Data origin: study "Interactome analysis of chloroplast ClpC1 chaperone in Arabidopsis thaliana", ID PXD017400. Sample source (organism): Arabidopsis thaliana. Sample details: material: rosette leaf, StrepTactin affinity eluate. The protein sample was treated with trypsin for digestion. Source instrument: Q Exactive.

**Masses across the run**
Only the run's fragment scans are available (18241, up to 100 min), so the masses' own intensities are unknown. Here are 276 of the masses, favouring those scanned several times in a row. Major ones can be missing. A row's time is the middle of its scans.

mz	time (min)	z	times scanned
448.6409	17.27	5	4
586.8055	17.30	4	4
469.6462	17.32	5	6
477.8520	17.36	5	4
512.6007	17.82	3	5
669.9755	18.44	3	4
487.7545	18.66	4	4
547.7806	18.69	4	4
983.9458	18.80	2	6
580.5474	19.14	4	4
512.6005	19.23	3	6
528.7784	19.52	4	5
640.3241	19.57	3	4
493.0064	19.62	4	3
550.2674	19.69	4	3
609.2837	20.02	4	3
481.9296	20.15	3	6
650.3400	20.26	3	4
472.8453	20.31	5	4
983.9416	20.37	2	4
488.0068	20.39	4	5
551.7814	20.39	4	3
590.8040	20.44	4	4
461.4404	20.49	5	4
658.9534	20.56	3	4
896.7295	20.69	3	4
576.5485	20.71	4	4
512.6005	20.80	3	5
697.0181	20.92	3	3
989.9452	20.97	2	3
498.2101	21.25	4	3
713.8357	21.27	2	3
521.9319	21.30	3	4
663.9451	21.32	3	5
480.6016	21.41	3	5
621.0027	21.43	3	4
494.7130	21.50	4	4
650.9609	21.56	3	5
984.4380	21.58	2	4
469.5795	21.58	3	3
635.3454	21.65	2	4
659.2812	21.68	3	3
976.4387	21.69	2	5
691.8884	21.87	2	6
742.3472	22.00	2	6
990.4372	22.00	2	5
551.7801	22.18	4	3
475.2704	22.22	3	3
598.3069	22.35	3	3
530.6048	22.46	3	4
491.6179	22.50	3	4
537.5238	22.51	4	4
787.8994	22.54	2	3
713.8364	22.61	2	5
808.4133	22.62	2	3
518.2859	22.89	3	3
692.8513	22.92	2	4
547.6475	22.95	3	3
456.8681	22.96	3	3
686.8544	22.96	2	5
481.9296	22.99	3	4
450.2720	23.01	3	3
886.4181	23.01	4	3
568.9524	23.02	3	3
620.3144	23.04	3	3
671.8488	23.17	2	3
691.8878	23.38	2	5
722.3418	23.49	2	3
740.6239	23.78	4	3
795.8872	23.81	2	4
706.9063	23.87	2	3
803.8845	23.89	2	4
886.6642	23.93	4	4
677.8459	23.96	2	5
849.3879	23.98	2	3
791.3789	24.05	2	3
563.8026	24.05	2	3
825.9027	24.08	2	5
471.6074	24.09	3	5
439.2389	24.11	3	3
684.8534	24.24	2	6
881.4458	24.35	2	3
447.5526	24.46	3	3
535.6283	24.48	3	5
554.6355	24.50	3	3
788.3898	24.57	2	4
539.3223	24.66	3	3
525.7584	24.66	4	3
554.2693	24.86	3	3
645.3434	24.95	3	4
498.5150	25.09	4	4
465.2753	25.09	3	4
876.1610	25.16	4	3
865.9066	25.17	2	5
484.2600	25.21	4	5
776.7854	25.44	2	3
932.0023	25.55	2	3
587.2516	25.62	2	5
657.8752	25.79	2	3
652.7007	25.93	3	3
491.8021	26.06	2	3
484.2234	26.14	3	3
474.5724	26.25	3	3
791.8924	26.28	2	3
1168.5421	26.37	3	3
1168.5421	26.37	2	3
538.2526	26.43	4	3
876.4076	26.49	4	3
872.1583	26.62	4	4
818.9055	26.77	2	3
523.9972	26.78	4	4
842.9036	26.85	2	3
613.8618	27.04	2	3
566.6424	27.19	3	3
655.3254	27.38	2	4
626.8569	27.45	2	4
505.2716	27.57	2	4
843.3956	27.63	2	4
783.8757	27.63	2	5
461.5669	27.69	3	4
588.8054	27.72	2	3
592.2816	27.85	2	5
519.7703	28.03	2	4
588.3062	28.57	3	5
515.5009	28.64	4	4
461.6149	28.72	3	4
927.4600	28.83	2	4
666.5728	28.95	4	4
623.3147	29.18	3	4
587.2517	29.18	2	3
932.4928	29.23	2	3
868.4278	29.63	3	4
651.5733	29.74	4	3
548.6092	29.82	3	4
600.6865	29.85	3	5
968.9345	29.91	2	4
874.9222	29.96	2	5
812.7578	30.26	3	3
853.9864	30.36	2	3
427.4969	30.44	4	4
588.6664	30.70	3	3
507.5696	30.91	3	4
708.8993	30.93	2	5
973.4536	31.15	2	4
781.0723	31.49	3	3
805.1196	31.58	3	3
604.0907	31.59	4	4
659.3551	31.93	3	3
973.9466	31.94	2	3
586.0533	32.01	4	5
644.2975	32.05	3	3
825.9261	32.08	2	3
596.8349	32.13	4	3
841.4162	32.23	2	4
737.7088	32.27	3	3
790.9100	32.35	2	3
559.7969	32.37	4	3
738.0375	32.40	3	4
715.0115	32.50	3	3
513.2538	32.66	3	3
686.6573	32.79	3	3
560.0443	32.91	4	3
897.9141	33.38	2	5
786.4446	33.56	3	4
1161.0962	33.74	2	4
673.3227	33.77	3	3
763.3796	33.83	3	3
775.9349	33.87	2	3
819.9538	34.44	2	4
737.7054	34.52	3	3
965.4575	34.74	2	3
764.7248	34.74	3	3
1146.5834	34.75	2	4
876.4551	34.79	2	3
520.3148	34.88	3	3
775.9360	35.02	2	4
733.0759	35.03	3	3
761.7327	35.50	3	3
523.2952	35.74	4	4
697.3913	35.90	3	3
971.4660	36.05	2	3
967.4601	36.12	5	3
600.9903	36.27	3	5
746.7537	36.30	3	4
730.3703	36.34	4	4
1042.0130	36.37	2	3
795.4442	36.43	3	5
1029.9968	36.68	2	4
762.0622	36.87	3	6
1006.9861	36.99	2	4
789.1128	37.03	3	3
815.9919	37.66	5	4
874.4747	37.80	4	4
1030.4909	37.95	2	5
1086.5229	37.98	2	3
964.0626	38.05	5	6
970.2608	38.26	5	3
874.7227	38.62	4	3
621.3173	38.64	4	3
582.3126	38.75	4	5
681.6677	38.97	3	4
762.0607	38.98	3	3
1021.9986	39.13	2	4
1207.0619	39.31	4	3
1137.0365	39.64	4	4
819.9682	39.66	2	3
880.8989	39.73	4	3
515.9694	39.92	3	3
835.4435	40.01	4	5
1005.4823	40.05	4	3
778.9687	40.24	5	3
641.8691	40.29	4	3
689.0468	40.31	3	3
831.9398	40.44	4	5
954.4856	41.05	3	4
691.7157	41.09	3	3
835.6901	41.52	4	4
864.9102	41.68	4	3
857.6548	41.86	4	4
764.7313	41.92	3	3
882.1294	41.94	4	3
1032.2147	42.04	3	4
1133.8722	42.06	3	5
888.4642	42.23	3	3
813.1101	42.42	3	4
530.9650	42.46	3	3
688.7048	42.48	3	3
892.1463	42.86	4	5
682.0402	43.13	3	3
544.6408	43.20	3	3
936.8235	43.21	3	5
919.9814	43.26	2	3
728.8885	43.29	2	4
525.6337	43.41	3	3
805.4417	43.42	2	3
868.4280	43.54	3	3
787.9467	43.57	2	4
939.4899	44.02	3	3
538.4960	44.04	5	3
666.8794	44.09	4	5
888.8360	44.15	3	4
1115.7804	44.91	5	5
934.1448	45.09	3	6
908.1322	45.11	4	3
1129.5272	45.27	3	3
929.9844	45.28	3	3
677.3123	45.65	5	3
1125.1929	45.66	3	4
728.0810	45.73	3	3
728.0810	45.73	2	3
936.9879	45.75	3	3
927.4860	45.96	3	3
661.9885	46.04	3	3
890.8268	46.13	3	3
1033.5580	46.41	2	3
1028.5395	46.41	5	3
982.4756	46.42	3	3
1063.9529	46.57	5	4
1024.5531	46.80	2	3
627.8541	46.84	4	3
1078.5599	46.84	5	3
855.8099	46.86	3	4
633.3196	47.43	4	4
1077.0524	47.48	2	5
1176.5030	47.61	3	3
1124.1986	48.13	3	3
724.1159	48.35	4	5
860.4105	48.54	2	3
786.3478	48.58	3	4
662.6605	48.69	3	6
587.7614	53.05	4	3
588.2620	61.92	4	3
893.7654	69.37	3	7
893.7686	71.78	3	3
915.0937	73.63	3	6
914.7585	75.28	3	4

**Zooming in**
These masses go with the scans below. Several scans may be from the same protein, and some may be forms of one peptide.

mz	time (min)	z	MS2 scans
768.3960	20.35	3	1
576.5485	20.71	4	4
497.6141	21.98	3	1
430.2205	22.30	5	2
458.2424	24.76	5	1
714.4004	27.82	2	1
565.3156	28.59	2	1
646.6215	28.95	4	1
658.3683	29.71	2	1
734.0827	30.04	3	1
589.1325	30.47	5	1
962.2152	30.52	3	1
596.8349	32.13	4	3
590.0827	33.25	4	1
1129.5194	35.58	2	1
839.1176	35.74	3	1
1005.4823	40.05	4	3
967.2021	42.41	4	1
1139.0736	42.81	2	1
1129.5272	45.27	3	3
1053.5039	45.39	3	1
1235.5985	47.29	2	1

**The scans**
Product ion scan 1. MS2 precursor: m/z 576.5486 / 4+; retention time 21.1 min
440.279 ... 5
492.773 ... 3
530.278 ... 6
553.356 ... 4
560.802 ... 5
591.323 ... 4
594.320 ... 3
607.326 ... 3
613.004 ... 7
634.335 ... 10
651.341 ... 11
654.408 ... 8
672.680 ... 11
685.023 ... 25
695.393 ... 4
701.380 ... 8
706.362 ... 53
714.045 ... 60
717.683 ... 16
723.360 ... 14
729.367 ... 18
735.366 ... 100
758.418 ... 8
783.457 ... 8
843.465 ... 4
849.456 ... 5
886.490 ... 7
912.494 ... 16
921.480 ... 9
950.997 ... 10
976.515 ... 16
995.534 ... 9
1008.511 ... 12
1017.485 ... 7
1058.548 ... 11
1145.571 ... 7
Suggested sequence: VSTDESDRLLKM(ox)EETLHKR (99%)
Protein: Chaperone protein ClpC1, chloroplastic (CLPC1, Q9FI56)
Ions assigned: 440.279 y3, 553.356 y4, 654.408 y5, 783.457 y6, 912.494 y7, 594.320 y9^2, 886.490 y14^2, 591.323 y14^3, 950.997 y15^2, 634.335 y15^3, 1008.511 y16^2, 672.680 y16^3, 706.362 y17^3, 735.366 y18^3, 995.534 y8-CH4SO, 976.515 y16-CH4SO^2

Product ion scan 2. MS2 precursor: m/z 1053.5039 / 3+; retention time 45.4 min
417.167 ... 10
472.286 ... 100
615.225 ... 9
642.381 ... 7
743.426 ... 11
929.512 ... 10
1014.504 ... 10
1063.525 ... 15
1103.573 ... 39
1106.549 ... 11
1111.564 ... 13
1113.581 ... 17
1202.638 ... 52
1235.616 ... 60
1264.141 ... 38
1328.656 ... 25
Suggested sequence: SETGEEGPM(ox)VTESDIQHIVSSWTGIPVEK (90%)
Protein: Chaperone protein ClpC1, chloroplastic (CLPC1, Q9FI56)
Ions assigned: 472.286 y4, 642.381 y6, 743.426 y7, 929.512 y8, 1103.573 y10, 1202.638 y11, 1063.525 y19^2, 615.225 b6-H2O

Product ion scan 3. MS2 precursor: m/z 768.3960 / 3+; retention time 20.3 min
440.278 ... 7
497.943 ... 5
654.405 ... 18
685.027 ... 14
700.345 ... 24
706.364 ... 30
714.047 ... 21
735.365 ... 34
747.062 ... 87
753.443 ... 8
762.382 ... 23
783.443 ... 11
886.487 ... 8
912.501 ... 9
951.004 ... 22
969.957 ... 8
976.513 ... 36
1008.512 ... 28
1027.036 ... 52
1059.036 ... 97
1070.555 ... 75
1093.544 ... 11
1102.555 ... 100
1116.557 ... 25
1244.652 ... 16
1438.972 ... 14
Same neutral mass as scan 1, in a different charge state. The peaks in common include scan 1's y3, y5, y6, y7, y14^2, y15^2, y16^2 and y17^3.
Suggested sequence: VSTDESDRLLKM(ox)EETLHKR (99%)
Protein: Chaperone protein ClpC1, chloroplastic (CLPC1, Q9FI56)
Ions assigned: 440.278 y3, 654.405 y5, 783.443 y6, 912.501 y7, 886.487 y14^2, 951.004 y15^2, 1008.512 y16^2, 1059.036 y17^2, 706.364 y17^3, 1102.555 y18^2, 1116.557 b10, 1244.652 b11, 976.513 y16-CH4SO^2, 1027.036 y17-CH4SO^2, 1070.555 y18-CH4SO^2, 1093.544 y18-H2O^2, 747.062 precursor-CH4SO^3, 762.382 precursor-H2O^3

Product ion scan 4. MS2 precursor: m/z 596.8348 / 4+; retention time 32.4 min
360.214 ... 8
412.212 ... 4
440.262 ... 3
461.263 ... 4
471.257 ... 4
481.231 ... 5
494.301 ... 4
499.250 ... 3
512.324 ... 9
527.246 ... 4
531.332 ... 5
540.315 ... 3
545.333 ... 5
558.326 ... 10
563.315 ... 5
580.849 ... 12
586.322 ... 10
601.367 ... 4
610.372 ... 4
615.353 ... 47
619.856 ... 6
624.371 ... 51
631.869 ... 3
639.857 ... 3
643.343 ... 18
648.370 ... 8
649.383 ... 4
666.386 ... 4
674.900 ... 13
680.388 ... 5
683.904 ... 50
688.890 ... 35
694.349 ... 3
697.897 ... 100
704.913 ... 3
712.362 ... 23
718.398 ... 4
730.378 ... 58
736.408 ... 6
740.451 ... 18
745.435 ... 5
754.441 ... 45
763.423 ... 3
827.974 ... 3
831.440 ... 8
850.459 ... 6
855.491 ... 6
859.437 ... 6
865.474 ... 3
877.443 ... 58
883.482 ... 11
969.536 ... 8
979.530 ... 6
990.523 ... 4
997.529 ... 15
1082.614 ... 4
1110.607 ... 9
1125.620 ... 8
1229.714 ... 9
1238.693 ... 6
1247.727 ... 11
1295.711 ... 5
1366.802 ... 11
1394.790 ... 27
Suggested sequence: VGLKNPNRPIASFIFS(fo)GPTGVGK (50%) or VGLKNPNRPIASFIFSGPT(fo)GVGK (30%)
The fragments leave the site open.
Protein: Chaperone protein ClpC1, chloroplastic (CLPC1, Q9FI56) (or a close relative)
Ions assigned, taking the likeliest candidate: 461.263 y5, 558.326 y6, 615.353 y7, 730.378 y8, 877.443 y9, 990.523 y10, 831.440 y16^2, 512.324 b5, 440.262 b8^2, 545.333 b10^2, 580.849 b11^2, 1247.727 b12, 624.371 b12^2, 1394.790 b13, 697.897 b13^2, 754.441 b14^2, 827.974 b15^2, 540.315 y6-H2O, 712.362 y8-H2O, 859.437 y9-H2O, 494.301 b5-H2O, 1229.714 b12-H2O, 688.890 b13-H2O^2, 745.435 b14-H2O^2, 1110.607 b22-H2O^2, 1366.802 a13, 649.383 int. PNRPIA

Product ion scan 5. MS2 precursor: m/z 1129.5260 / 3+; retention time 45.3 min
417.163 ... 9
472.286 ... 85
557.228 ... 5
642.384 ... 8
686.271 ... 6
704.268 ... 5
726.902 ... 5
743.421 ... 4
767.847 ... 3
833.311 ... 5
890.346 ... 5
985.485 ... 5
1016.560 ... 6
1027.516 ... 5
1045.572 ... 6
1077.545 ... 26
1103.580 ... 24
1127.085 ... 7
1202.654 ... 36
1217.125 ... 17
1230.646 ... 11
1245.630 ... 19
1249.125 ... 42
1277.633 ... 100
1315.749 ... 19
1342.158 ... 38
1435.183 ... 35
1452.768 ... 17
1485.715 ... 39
Suggested sequence: AESETGEEGPM(ox)VTES(fo)DIQHIVSSWTGIPVEK (20%) or AESETGEEGPM(ox)VT(fo)ESDIQHIVSSWTGIPVEK (15%)
The fragments leave the site open.
Protein: Chaperone protein ClpC1, chloroplastic (CLPC1, Q9FI56), if the peptide is right
Ions assigned, taking the likeliest candidate: 472.286 y4, 642.384 y6, 743.421 y7, 1016.560 y9, 1103.580 y10, 1202.654 y11, 1315.749 y12, 1452.768 y13, 726.902 y13^2, 1077.545 y19^2, 1127.085 y20^2, 1249.125 y22^2, 1277.633 y23^2, 1342.158 y24^2, 1435.183 y26^2, 1485.715 y27^2, 417.163 b4, 704.268 b7, 833.311 b8, 890.346 b9, 1217.125 y22-CH4SO^2, 1245.630 y23-CH4SO^2, 557.228 b6-H2O, 686.271 b7-H2O

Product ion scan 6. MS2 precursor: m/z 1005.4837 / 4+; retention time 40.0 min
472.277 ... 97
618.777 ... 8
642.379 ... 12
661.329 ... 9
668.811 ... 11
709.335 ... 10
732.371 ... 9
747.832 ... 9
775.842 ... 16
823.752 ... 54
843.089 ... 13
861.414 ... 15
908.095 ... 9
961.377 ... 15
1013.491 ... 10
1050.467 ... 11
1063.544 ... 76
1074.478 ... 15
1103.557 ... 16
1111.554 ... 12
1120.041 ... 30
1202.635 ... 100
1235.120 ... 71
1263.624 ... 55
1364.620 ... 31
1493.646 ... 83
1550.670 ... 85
Against scan 2, the neutral mass is about 860.42 Da heavier. Shared peaks include scan 2's y4, y6, y10, y11 and y19^2.
Suggested sequence: GKEMSKAESETGEEGPM(ox)VTESDIQHIVSSWTGIPVEK (90%)
Protein: Chaperone protein ClpC1, chloroplastic (CLPC1, Q9FI56)
Ions assigned: 472.277 y4, 642.379 y6, 1103.557 y10, 1202.635 y11, 1063.544 y19^2, 1235.120 y22^2, 823.752 y22^3, 1263.624 y23^2, 661.329 b6, 732.371 b7, 861.414 b8, 1364.620 b13, 1493.646 b14, 1550.670 b15, 775.842 b15^2

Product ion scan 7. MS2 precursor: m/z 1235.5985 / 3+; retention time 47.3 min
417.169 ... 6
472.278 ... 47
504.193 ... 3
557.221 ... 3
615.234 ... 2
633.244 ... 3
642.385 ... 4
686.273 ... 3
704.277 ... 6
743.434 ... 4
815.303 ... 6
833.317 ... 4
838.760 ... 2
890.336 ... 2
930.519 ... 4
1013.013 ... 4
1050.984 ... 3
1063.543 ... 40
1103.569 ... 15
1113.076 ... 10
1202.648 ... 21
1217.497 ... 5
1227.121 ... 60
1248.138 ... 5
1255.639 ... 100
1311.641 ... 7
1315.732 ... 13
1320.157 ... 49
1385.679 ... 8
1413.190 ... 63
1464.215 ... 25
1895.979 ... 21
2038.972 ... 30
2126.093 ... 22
Relative to scan 6, the neutral mass is about 314.13 Da lighter. Shared peaks include scan 6's y4, y6, y10, y11 and y19^2.
Suggested sequence: M(ox)SKAESETGEEGPMVTESDIQHIVSSWTGIPVEK (90%)
Protein: Chaperone protein ClpC1, chloroplastic (CLPC1, Q9FI56)
Ions assigned: 472.278 y4, 642.385 y6, 743.434 y7, 1103.569 y10, 1202.648 y11, 1315.732 y12, 1895.979 y17, 1013.013 y18^2, 2126.093 y19, 1063.543 y19^2, 1113.076 y20^2, 1227.121 y22^2, 1255.639 y23^2, 1320.157 y24^2, 1413.190 y26^2, 1311.641 y24-NH3^2, 633.244 b6-NH3

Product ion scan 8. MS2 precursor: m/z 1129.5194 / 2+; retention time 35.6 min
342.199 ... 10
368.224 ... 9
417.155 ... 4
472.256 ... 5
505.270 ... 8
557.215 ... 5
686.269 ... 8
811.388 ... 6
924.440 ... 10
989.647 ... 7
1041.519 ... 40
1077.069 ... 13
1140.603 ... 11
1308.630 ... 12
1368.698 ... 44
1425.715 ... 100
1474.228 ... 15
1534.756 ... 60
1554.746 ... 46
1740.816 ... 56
Suggested sequence: AESETGEEGPMVTESDIQHIV (90%)
Protein: Chaperone protein ClpC1, chloroplastic (CLPC1, Q9FI56)
Ions assigned: 368.224 y3, 1041.519 y9, 1140.603 y10, 1368.698 y12, 1425.715 y13, 1554.746 y14, 1740.816 y16, 417.155 b4, 557.215 b6-H2O, 686.269 b7-H2O

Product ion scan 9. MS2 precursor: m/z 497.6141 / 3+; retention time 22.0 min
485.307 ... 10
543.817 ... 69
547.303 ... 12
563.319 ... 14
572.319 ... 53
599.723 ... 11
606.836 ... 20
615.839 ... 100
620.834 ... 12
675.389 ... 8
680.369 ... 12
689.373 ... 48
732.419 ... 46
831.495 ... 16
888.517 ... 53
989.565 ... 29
Suggested sequence: IFSGPTGVGKSELAK (99%)
Protein: Chaperone protein ClpC1, chloroplastic (CLPC1, Q9FI56) (or a close relative)
Ions assigned: 547.303 y5, 732.419 y7, 831.495 y8, 888.517 y9, 989.565 y10, 543.817 y11^2, 572.319 y12^2, 615.839 y13^2, 689.373 y14^2, 563.319 y12-H2O^2, 606.836 y13-H2O^2, 680.369 y14-H2O^2

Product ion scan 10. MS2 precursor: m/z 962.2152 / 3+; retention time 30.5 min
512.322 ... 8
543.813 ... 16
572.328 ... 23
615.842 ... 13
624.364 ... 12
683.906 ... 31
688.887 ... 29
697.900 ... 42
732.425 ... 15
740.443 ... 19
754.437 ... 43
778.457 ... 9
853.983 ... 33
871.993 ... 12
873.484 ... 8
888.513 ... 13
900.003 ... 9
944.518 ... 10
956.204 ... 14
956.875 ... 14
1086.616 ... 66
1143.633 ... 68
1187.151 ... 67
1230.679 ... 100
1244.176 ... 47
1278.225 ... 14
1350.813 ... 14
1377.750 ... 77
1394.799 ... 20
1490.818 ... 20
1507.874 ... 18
Compared with scan 9, this peptide measures about 1393.80 Da heavier. The peaks in common include scan 9's y7, y9, y11^2, y12^2 and y13^2.
Suggested sequence: VGLKNPNRPIASFIFSGPTGVGKSELAK (90%)
Protein: Chaperone protein ClpC1, chloroplastic (CLPC1, Q9FI56) (or a close relative)
Ions assigned: 732.425 y7, 888.513 y9, 1086.616 y11, 543.813 y11^2, 1143.633 y12, 572.328 y12^2, 1230.679 y13, 615.842 y13^2, 1377.750 y14, 1490.818 y15, 1187.151 y23^2, 1244.176 y24^2, 512.322 b5, 624.364 b12^2, 1394.799 b13, 697.900 b13^2, 1507.874 b14, 754.437 b14^2, 900.003 b17^2, 688.887 b13-H2O^2, 956.204 precursor-H2O^3

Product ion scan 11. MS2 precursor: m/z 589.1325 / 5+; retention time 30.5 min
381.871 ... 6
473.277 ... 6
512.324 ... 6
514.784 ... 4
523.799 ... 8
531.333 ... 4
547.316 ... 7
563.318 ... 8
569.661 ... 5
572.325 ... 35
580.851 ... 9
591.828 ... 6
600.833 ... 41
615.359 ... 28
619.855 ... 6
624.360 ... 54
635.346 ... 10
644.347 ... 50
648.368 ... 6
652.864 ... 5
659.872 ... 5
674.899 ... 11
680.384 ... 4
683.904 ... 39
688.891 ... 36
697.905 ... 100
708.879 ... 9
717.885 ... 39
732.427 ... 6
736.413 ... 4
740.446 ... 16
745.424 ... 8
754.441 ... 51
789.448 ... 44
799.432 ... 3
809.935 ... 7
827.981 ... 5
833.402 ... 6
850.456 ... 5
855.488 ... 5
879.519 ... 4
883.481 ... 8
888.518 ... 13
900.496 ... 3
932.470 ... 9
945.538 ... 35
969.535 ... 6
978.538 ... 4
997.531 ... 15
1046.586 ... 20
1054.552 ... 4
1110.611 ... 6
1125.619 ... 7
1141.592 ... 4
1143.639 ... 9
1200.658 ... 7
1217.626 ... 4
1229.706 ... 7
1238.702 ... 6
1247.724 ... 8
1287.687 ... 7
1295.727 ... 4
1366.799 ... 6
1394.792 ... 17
Against scan 10, the neutral mass is about 57.00 Da heavier. The peaks in common include scan 10's b5, b12^2, b13, b13^2 and b14^2. Moved by the same mass, divided by the ion's charge: that scan's y11 to 1143.639, y11^2 to 572.325, y12 to 1200.658, y12^2 to 600.833, y13 to 1287.687.
Suggested sequence: VGLKNPNRPIASFIFSGPTGVGK(cam)SELAK (80%) or VGLKNPNRPIASFIFSGPTGVGKSE(cam)LAK (5%)
The fragments leave the site open.
Protein: Chaperone protein ClpC1, chloroplastic (CLPC1, Q9FI56) (or a close relative)
Ions assigned, taking the likeliest candidate: 547.316 y5, 732.427 y6, 789.448 y7, 888.518 y8, 945.538 y9, 473.277 y9^2, 1046.586 y10, 523.799 y10^2, 1143.639 y11, 572.325 y11^2, 1200.658 y12, 600.833 y12^2, 1287.687 y13, 644.347 y13^2, 717.885 y14^2, 512.324 b5, 879.519 b8, 580.851 b11^2, 1247.724 b12, 624.360 b12^2, 1394.792 b13, 697.905 b13^2, 754.441 b14^2, 827.981 b15^2, 1125.619 y11-H2O, 563.318 y11-H2O^2, 591.828 y12-H2O^2, 635.346 y13-H2O^2, 708.879 y14-H2O^2, 1229.706 b12-H2O, 615.359 b12-H2O^2, 688.891 b13-H2O^2, 1366.799 a13

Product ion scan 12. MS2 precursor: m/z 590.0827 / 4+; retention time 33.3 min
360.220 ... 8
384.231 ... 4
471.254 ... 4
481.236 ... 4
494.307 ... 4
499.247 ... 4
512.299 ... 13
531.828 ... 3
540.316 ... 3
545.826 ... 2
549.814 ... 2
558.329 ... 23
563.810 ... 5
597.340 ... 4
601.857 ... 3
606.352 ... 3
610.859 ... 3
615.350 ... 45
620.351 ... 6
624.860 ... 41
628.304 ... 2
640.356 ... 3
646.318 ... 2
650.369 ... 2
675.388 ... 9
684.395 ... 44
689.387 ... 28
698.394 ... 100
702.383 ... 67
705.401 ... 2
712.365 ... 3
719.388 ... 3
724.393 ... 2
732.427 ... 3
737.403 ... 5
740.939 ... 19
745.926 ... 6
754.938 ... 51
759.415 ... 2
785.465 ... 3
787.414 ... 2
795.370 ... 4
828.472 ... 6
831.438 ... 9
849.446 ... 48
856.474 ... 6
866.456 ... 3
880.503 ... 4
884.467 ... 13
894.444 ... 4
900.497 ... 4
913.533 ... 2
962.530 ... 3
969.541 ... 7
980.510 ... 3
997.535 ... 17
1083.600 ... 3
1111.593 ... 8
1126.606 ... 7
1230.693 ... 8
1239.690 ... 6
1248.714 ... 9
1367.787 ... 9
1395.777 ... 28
Suggested sequence: VGLKNPN(deam)RPIASFIFSGPTGVGK (75%) or VGLKN(deam)PNRPIASFIFSGPTGVGK (20%)
The fragments leave the site open.
Protein: Chaperone protein ClpC1, chloroplastic (CLPC1, Q9FI56) (or a close relative)
Ions assigned, taking the likeliest candidate: 558.329 y6, 615.350 y7, 702.383 y8, 849.446 y9, 962.530 y10, 880.503 b8, 545.826 b10^2, 1248.714 b12, 624.860 b12^2, 1395.777 b13, 698.394 b13^2, 754.938 b14^2, 828.472 b15^2, 900.497 b17^2, 540.316 y6-H2O, 597.340 y7-H2O, 831.438 y9-H2O, 866.456 y17-NH3^2, 494.307 b5-H2O, 1230.693 b12-H2O, 689.387 b13-H2O^2, 745.926 b14-H2O^2, 1367.787 a13, 650.369 int. PN(deam)RPIA

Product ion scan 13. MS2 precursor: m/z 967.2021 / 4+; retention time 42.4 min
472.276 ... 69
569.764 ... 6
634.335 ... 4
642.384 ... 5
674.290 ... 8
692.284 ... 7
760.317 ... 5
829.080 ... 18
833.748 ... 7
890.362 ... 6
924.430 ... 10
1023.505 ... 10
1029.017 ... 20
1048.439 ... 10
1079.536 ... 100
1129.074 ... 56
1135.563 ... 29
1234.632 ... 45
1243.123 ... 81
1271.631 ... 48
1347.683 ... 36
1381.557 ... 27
Suggested sequence: EM(ox)SKAESETGEEGPMVTESDIQHIVSSW(diox)TGIPVEK (35%)
Protein: Chaperone protein ClpC1, chloroplastic (CLPC1, Q9FI56), if the peptide is right
Ions assigned: 472.276 y4, 642.384 y6, 1135.563 y10, 1234.632 y11, 1029.017 y18^2, 1079.536 y19^2, 1129.074 y20^2, 1243.123 y22^2, 829.080 y22^3, 1271.631 y23^2, 692.284 b6, 1381.557 b13, 674.290 b6-H2O, 890.362 b8-H2O, 1048.439 b10-H2O

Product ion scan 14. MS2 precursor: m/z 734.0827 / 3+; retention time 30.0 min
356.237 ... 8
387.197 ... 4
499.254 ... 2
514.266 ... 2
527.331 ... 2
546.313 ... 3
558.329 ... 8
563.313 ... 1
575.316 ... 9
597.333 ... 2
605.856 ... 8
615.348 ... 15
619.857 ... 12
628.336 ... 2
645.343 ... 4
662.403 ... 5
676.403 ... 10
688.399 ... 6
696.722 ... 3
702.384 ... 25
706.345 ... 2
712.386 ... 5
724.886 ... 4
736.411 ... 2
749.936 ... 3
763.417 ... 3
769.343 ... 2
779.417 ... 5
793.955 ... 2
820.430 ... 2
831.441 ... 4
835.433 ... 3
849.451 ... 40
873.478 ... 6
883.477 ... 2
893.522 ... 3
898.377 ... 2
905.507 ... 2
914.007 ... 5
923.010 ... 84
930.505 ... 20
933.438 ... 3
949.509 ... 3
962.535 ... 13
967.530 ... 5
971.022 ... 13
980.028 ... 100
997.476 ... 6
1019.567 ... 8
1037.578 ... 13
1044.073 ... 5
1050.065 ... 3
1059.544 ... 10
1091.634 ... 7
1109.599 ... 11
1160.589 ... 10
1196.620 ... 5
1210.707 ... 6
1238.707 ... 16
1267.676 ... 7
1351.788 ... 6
Suggested sequence: LKNPNRPIASFIFSGPTGVGK (99%)
Protein: Chaperone protein ClpC1, chloroplastic (CLPC1, Q9FI56) (or a close relative)
Ions assigned: 558.329 y6, 615.348 y7, 702.384 y8, 849.451 y9, 962.535 y10, 1109.599 y11, 1196.620 y12, 1267.676 y13, 923.010 y18^2, 980.028 y19^2, 1044.073 y20^2, 1091.634 b10, 546.313 b10^2, 1238.707 b11, 619.857 b11^2, 1351.788 b12, 676.403 b12^2, 749.936 b13^2, 949.509 b18^2, 597.333 y7-H2O, 831.441 y9-H2O, 914.007 y18-H2O^2, 971.022 y19-H2O^2, 1210.707 a11

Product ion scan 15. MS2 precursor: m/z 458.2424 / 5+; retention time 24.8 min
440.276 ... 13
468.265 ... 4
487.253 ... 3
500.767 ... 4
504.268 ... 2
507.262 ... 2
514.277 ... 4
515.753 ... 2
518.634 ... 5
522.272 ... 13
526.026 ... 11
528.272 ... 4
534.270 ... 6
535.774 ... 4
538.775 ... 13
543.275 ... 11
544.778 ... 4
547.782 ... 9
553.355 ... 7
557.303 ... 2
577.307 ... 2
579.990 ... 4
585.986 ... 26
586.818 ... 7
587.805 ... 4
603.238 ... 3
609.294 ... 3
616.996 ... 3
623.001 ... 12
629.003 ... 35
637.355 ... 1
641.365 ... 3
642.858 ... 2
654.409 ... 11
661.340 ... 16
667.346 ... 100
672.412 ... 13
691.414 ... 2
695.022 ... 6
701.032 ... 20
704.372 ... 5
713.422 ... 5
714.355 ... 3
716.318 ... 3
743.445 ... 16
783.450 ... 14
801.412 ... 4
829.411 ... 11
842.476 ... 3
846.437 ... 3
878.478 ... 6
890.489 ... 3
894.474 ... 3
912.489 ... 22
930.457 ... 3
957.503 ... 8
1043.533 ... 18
Relative to scan 1, this peptide measures about 15.99 Da lighter. Shared peaks include scan 1's y3, y4, y5, y6 and y7. Moved by the same mass, divided by the ion's charge: that scan's y14^2 to 878.478, y14^3 to 585.986, y15^3 to 629.003, y16^3 to 667.346, y17^3 to 701.032.
Suggested sequence: VSTDESDRLLKMEETLHKR (99%)
Protein: Chaperone protein ClpC1, chloroplastic (CLPC1, Q9FI56)
Ions assigned: 440.276 y3, 553.355 y4, 654.409 y5, 783.450 y6, 912.489 y7, 1043.533 y8, 522.272 y8^2, 642.858 y10^2, 518.634 y12^3, 878.478 y14^2, 585.986 y14^3, 629.003 y15^3, 667.346 y16^3, 701.032 y17^3, 894.474 y7-H2O, 577.307 y9-H2O^2

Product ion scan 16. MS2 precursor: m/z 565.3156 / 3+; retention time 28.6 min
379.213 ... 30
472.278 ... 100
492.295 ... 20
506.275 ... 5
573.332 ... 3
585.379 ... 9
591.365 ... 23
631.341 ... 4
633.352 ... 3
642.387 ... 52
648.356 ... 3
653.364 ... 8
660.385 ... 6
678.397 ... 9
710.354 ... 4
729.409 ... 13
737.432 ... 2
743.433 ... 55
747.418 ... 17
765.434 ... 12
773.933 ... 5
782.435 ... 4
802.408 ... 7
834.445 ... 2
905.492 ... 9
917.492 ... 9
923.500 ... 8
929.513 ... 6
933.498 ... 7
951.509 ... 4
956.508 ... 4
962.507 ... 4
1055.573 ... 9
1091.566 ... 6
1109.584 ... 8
Relative to scan 2, the neutral mass is about 1464.56 Da lighter. The peaks in common include that scan's y4, y6, y7 and y8.
Suggested sequence: IQHIVSSWTGIPVEK (99%)
Protein: Chaperone protein ClpC1, chloroplastic (CLPC1, Q9FI56)
Ions assigned: 472.278 y4, 642.387 y6, 743.433 y7, 929.513 y8, 379.213 b3, 492.295 b4, 591.365 b5, 678.397 b6, 765.434 b7, 951.509 b8, 1109.584 b10, 660.385 b6-H2O, 747.418 b7-H2O, 933.498 b8-H2O, 1091.566 b10-H2O, 737.432 a7

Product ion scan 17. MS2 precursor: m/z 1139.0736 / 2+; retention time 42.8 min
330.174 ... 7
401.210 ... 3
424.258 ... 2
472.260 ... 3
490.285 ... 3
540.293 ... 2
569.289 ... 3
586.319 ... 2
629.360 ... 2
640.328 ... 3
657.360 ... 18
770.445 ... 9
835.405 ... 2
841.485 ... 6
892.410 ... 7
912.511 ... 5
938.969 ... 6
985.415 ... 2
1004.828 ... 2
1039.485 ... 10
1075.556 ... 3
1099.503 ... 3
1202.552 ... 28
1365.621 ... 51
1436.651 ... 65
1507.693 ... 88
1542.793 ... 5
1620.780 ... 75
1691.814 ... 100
Suggested sequence: SELAK(cam)ALAAYYFGSEEAMIR (75%)
Protein: Chaperone protein ClpC1, chloroplastic (CLPC1, Q9FI56) (or a close relative), if the peptide is right
Ions assigned: 490.285 y4, 835.405 y7, 892.410 y8, 1039.485 y9, 1202.552 y10, 1365.621 y11, 1436.651 y12, 1507.693 y13, 1620.780 y14, 1691.814 y15, 938.969 y16^2, 401.210 b4, 586.319 b5, 657.360 b6, 770.445 b7, 841.485 b8, 912.511 b9, 569.289 b5-NH3, 640.328 b6-NH3, 629.360 a6

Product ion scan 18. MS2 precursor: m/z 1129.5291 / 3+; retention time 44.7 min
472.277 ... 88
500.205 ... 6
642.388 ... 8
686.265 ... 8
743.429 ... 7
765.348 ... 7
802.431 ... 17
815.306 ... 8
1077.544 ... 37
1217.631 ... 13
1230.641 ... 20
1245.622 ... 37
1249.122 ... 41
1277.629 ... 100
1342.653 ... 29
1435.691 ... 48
Suggested sequence: AESETGEEGPM(ox)VTESDIQHIVS(fo)SWTGIPVEK (20%) or AESETGEEGPM(ox)VTESDIQHIVSS(fo)WTGIPVEK (20%)
The fragments leave the site open.
Protein: Chaperone protein ClpC1, chloroplastic (CLPC1, Q9FI56), if the peptide is right
Ions assigned, taking the likeliest candidate: 472.277 y4, 642.388 y6, 743.429 y7, 1230.641 y11, 1077.544 y19^2, 1249.122 y22^2, 1277.629 y23^2, 500.205 b5-H2O, 686.265 b7-H2O, 815.306 b8-H2O

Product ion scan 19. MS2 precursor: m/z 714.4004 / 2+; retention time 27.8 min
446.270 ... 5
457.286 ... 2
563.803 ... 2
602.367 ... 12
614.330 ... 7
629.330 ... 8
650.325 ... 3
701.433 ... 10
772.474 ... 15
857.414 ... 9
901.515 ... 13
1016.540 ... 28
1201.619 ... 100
Suggested sequence: IIGQDEAVK(fo)AISR (75%) or IIGQDEAVKAIS(fo)R (10%)
The fragments leave the site open.
Protein: Chaperone protein ClpC1, chloroplastic (CLPC1, Q9FI56)
Ions assigned, taking the likeliest candidate: 446.270 y4, 602.367 y5, 701.433 y6, 772.474 y7, 901.515 y8, 1016.540 y9, 1201.619 y11, 563.803 y10-H2O^2

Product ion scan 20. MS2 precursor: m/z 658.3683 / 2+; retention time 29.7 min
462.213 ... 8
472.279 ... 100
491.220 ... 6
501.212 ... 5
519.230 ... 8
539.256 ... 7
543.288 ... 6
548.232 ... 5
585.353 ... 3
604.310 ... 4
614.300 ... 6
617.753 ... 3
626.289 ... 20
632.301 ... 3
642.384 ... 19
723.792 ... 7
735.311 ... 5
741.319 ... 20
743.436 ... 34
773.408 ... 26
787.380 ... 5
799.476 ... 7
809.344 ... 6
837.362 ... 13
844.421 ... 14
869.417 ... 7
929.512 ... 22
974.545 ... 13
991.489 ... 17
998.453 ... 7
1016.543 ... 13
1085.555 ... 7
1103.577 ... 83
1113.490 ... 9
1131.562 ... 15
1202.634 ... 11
Compared with scan 16, the neutral mass is about 378.20 Da lighter. Recurring here: that scan's y4, y6, y7 and y8.
Suggested sequence: IVSSWTGIPVEK (99%)
Protein: Chaperone protein ClpC1, chloroplastic (CLPC1, Q9FI56)
Ions assigned: 472.279 y4, 642.384 y6, 743.436 y7, 929.512 y8, 1016.543 y9, 1103.577 y10, 543.288 y10-H2O^2

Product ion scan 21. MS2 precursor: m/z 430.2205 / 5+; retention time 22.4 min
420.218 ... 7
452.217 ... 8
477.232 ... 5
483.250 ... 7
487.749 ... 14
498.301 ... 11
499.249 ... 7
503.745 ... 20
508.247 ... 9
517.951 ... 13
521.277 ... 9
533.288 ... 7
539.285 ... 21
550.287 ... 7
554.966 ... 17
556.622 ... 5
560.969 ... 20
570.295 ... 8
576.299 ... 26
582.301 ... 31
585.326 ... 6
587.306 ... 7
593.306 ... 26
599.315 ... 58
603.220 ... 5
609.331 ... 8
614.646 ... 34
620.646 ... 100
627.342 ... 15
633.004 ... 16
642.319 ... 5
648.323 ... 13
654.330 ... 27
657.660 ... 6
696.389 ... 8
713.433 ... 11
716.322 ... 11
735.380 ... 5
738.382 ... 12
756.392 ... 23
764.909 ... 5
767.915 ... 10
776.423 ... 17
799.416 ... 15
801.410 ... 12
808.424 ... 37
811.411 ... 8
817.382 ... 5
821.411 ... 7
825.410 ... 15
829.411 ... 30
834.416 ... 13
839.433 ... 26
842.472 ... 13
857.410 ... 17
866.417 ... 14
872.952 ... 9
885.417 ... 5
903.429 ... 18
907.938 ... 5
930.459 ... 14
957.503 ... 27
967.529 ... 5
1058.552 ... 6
Relative to scan 1, this peptide measures about 156.10 Da lighter. Shifted by that mass, divided by the ion's charge: scan 1's y5 to 498.301 (y4 here), y6 to 627.342 (y5 here), y7 to 756.392 (y6 here), y14^2 to 808.424 (y13^2 here), y14^3 to 539.285 (y13^3 here).
Suggested sequence: VSTDESDRLLKM(ox)EETLHK (99%)
Protein: Chaperone protein ClpC1, chloroplastic (CLPC1, Q9FI56)
Ions assigned: 498.301 y4, 627.342 y5, 756.392 y6, 903.429 y7, 452.217 y7^2, 764.909 y12^2, 808.424 y13^2, 539.285 y13^3, 872.952 y14^2, 582.301 y14^3, 930.459 y15^2, 620.646 y15^3, 654.330 y16^3, 609.331 y5-H2O, 738.382 y6-H2O, 885.417 y7-H2O, 420.218 y7-CH4SO^2, 776.423 y13-CH4SO^2, 799.416 y13-H2O^2

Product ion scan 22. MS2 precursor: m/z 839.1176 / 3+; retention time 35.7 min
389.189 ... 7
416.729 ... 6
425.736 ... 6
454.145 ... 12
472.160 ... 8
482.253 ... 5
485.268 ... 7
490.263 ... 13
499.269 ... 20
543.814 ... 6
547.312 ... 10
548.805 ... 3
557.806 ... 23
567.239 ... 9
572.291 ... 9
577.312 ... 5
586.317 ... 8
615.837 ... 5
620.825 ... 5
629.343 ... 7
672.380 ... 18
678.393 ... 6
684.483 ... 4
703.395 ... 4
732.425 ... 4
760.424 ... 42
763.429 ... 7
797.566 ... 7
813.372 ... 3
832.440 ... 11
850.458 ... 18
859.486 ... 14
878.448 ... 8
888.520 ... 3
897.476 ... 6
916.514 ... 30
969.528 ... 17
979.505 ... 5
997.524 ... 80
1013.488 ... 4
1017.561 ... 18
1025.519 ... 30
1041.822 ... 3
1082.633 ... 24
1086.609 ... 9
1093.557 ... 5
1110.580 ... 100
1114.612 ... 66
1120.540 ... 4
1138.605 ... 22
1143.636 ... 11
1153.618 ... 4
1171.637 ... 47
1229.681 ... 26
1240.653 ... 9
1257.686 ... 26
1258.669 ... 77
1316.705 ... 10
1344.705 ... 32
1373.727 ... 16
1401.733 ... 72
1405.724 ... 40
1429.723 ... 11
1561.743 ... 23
Suggested sequence: NPNRPIASFIFSGPTGVGK(fo)SELAK (90%)
Protein: Chaperone protein ClpC1, chloroplastic (CLPC1, Q9FI56) (or a close relative)
Ions assigned: 547.312 y5, 703.395 y6, 760.424 y7, 859.486 y8, 916.514 y9, 1017.561 y10, 1114.612 y11, 557.806 y11^2, 1171.637 y12, 586.317 y12^2, 1258.669 y13, 1405.724 y14, 482.253 b4, 763.429 b7, 850.458 b8, 425.736 b8^2, 997.524 b9, 499.269 b9^2, 1257.686 b11, 629.343 b11^2, 1344.705 b12, 1401.733 b13, 878.448 b17^2, 548.805 y11-H2O^2, 1153.618 y12-H2O, 577.312 y12-H2O^2, 1086.609 y21-H2O^2, 1143.636 y22-H2O^2, 832.440 b8-H2O, 416.729 b8-H2O^2, 979.505 b9-H2O, 490.263 b9-H2O^2, 1240.653 b11-NH3, 620.825 b11-NH3^2, 969.528 a9, 1229.681 a11

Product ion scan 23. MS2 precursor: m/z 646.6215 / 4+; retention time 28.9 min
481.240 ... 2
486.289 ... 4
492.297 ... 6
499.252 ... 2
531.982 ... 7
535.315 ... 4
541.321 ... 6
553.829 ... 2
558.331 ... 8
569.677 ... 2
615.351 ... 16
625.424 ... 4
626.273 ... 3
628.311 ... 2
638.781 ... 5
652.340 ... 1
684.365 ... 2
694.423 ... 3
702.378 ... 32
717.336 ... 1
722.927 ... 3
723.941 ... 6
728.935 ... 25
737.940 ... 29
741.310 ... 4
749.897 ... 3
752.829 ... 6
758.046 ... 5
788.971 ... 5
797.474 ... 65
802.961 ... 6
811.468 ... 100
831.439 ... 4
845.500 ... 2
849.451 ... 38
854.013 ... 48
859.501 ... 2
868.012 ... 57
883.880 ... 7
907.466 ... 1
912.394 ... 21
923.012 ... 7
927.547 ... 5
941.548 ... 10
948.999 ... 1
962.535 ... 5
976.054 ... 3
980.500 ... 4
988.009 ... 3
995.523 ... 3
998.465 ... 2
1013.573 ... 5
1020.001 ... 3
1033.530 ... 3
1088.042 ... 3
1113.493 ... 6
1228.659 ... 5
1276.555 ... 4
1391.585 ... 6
Relative to scan 14, this peptide measures about 383.23 Da heavier. Shared peaks include scan 14's y6, y7, y8, y9, y10 and y18^2. Shifted by that mass, divided by the ion's charge: that scan's b10^2 to 737.940 (b14^2 here), b11^2 to 811.468 (b15^2 here), b12^2 to 868.012 (b16^2 here), b13^2 to 941.548 (b17^2 here).
Suggested sequence: ARVGLKNPNRPIASFIFSGPTGVGK (90%)
Protein: Chaperone protein ClpC1, chloroplastic (CLPC1, Q9FI56) (or a close relative)
Ions assigned: 558.331 y6, 615.351 y7, 702.378 y8, 849.451 y9, 962.535 y10, 923.012 y18^2, 625.424 b6, 553.829 b10^2, 694.423 b13^2, 737.940 b14^2, 492.297 b14^3, 811.468 b15^2, 541.321 b15^3, 868.012 b16^2, 941.548 b17^2, 1013.573 b19^2, 684.365 y8-H2O, 831.439 y9-H2O, 728.935 b14-H2O^2, 802.961 b15-NH3^2, 859.501 b16-NH3^2, 976.054 b18-H2O^2
Probably mixed in: IGFDLDYDEKDSSYNR (3+, m/z 646.29): 998.465 y8, 1113.493 y9, 1276.555 y10, 1391.585 y11

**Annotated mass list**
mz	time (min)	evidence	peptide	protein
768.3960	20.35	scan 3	VSTDESDRLLKM(ox)EETLHKR	CLPC1
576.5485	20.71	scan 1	VSTDESDRLLKM(ox)EETLHKR	CLPC1
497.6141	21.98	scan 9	IFSGPTGVGKSELAK	CLPC1 (or a close relative)
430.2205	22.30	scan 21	VSTDESDRLLKM(ox)EETLHK	CLPC1
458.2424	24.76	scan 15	VSTDESDRLLKMEETLHKR	CLPC1
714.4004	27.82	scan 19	IIGQDEAVK(fo)AISR (site uncertain)	CLPC1
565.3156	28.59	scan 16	IQHIVSSWTGIPVEK	CLPC1
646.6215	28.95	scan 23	ARVGLKNPNRPIASFIFSGPTGVGK	CLPC1 (or a close relative)
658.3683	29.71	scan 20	IVSSWTGIPVEK	CLPC1
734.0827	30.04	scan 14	LKNPNRPIASFIFSGPTGVGK	CLPC1 (or a close relative)
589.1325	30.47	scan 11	VGLKNPNRPIASFIFSGPTGVGK(cam)SELAK (site uncertain)	CLPC1 (or a close relative)
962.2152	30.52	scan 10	VGLKNPNRPIASFIFSGPTGVGKSELAK	CLPC1 (or a close relative)
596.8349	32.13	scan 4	VGLKNPNRPIASFIFS(fo)GPTGVGK (site uncertain)	CLPC1 (or a close relative)
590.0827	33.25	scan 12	VGLKNPN(deam)RPIASFIFSGPTGVGK (site uncertain)	CLPC1 (or a close relative)
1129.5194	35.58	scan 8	AESETGEEGPMVTESDIQHIV	CLPC1
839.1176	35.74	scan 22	NPNRPIASFIFSGPTGVGK(fo)SELAK	CLPC1 (or a close relative)
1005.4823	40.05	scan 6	GKEMSKAESETGEEGPM(ox)VTESDIQHIVSSWTGIPVEK	CLPC1
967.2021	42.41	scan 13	EM(ox)SKAESETGEEGPMVTESDIQHIVSSW(diox)TGIPVEK (only a guess)	CLPC1, if the peptide is right
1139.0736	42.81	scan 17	SELAK(cam)ALAAYYFGSEEAMIR (uncertain)	CLPC1 (or a close relative), if the peptide is right
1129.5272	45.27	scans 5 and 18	AESETGEEGPM(ox)VTES(fo)DIQHIVSSWTGIPVEK (only a guess)	CLPC1, if the peptide is right
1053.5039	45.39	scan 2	SETGEEGPM(ox)VTESDIQHIVSSWTGIPVEK	CLPC1
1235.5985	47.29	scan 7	M(ox)SKAESETGEEGPMVTESDIQHIVSSWTGIPVEK	CLPC1

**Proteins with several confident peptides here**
- Scans 1, 2, 3, 4, 6, 7, 8, 9, 10, 11, 12, 14, 15, 16, 19, 20, 21, 22 and 23: 15 peptides of Chaperone protein ClpC1, chloroplastic (CLPC1, Q9FI56). These scans cover residues 554-622 and 627-656 of its 929 residues. 6 of the peptides could also come from a close relative. Scans 5, 13, 17 and 18 may belong here too.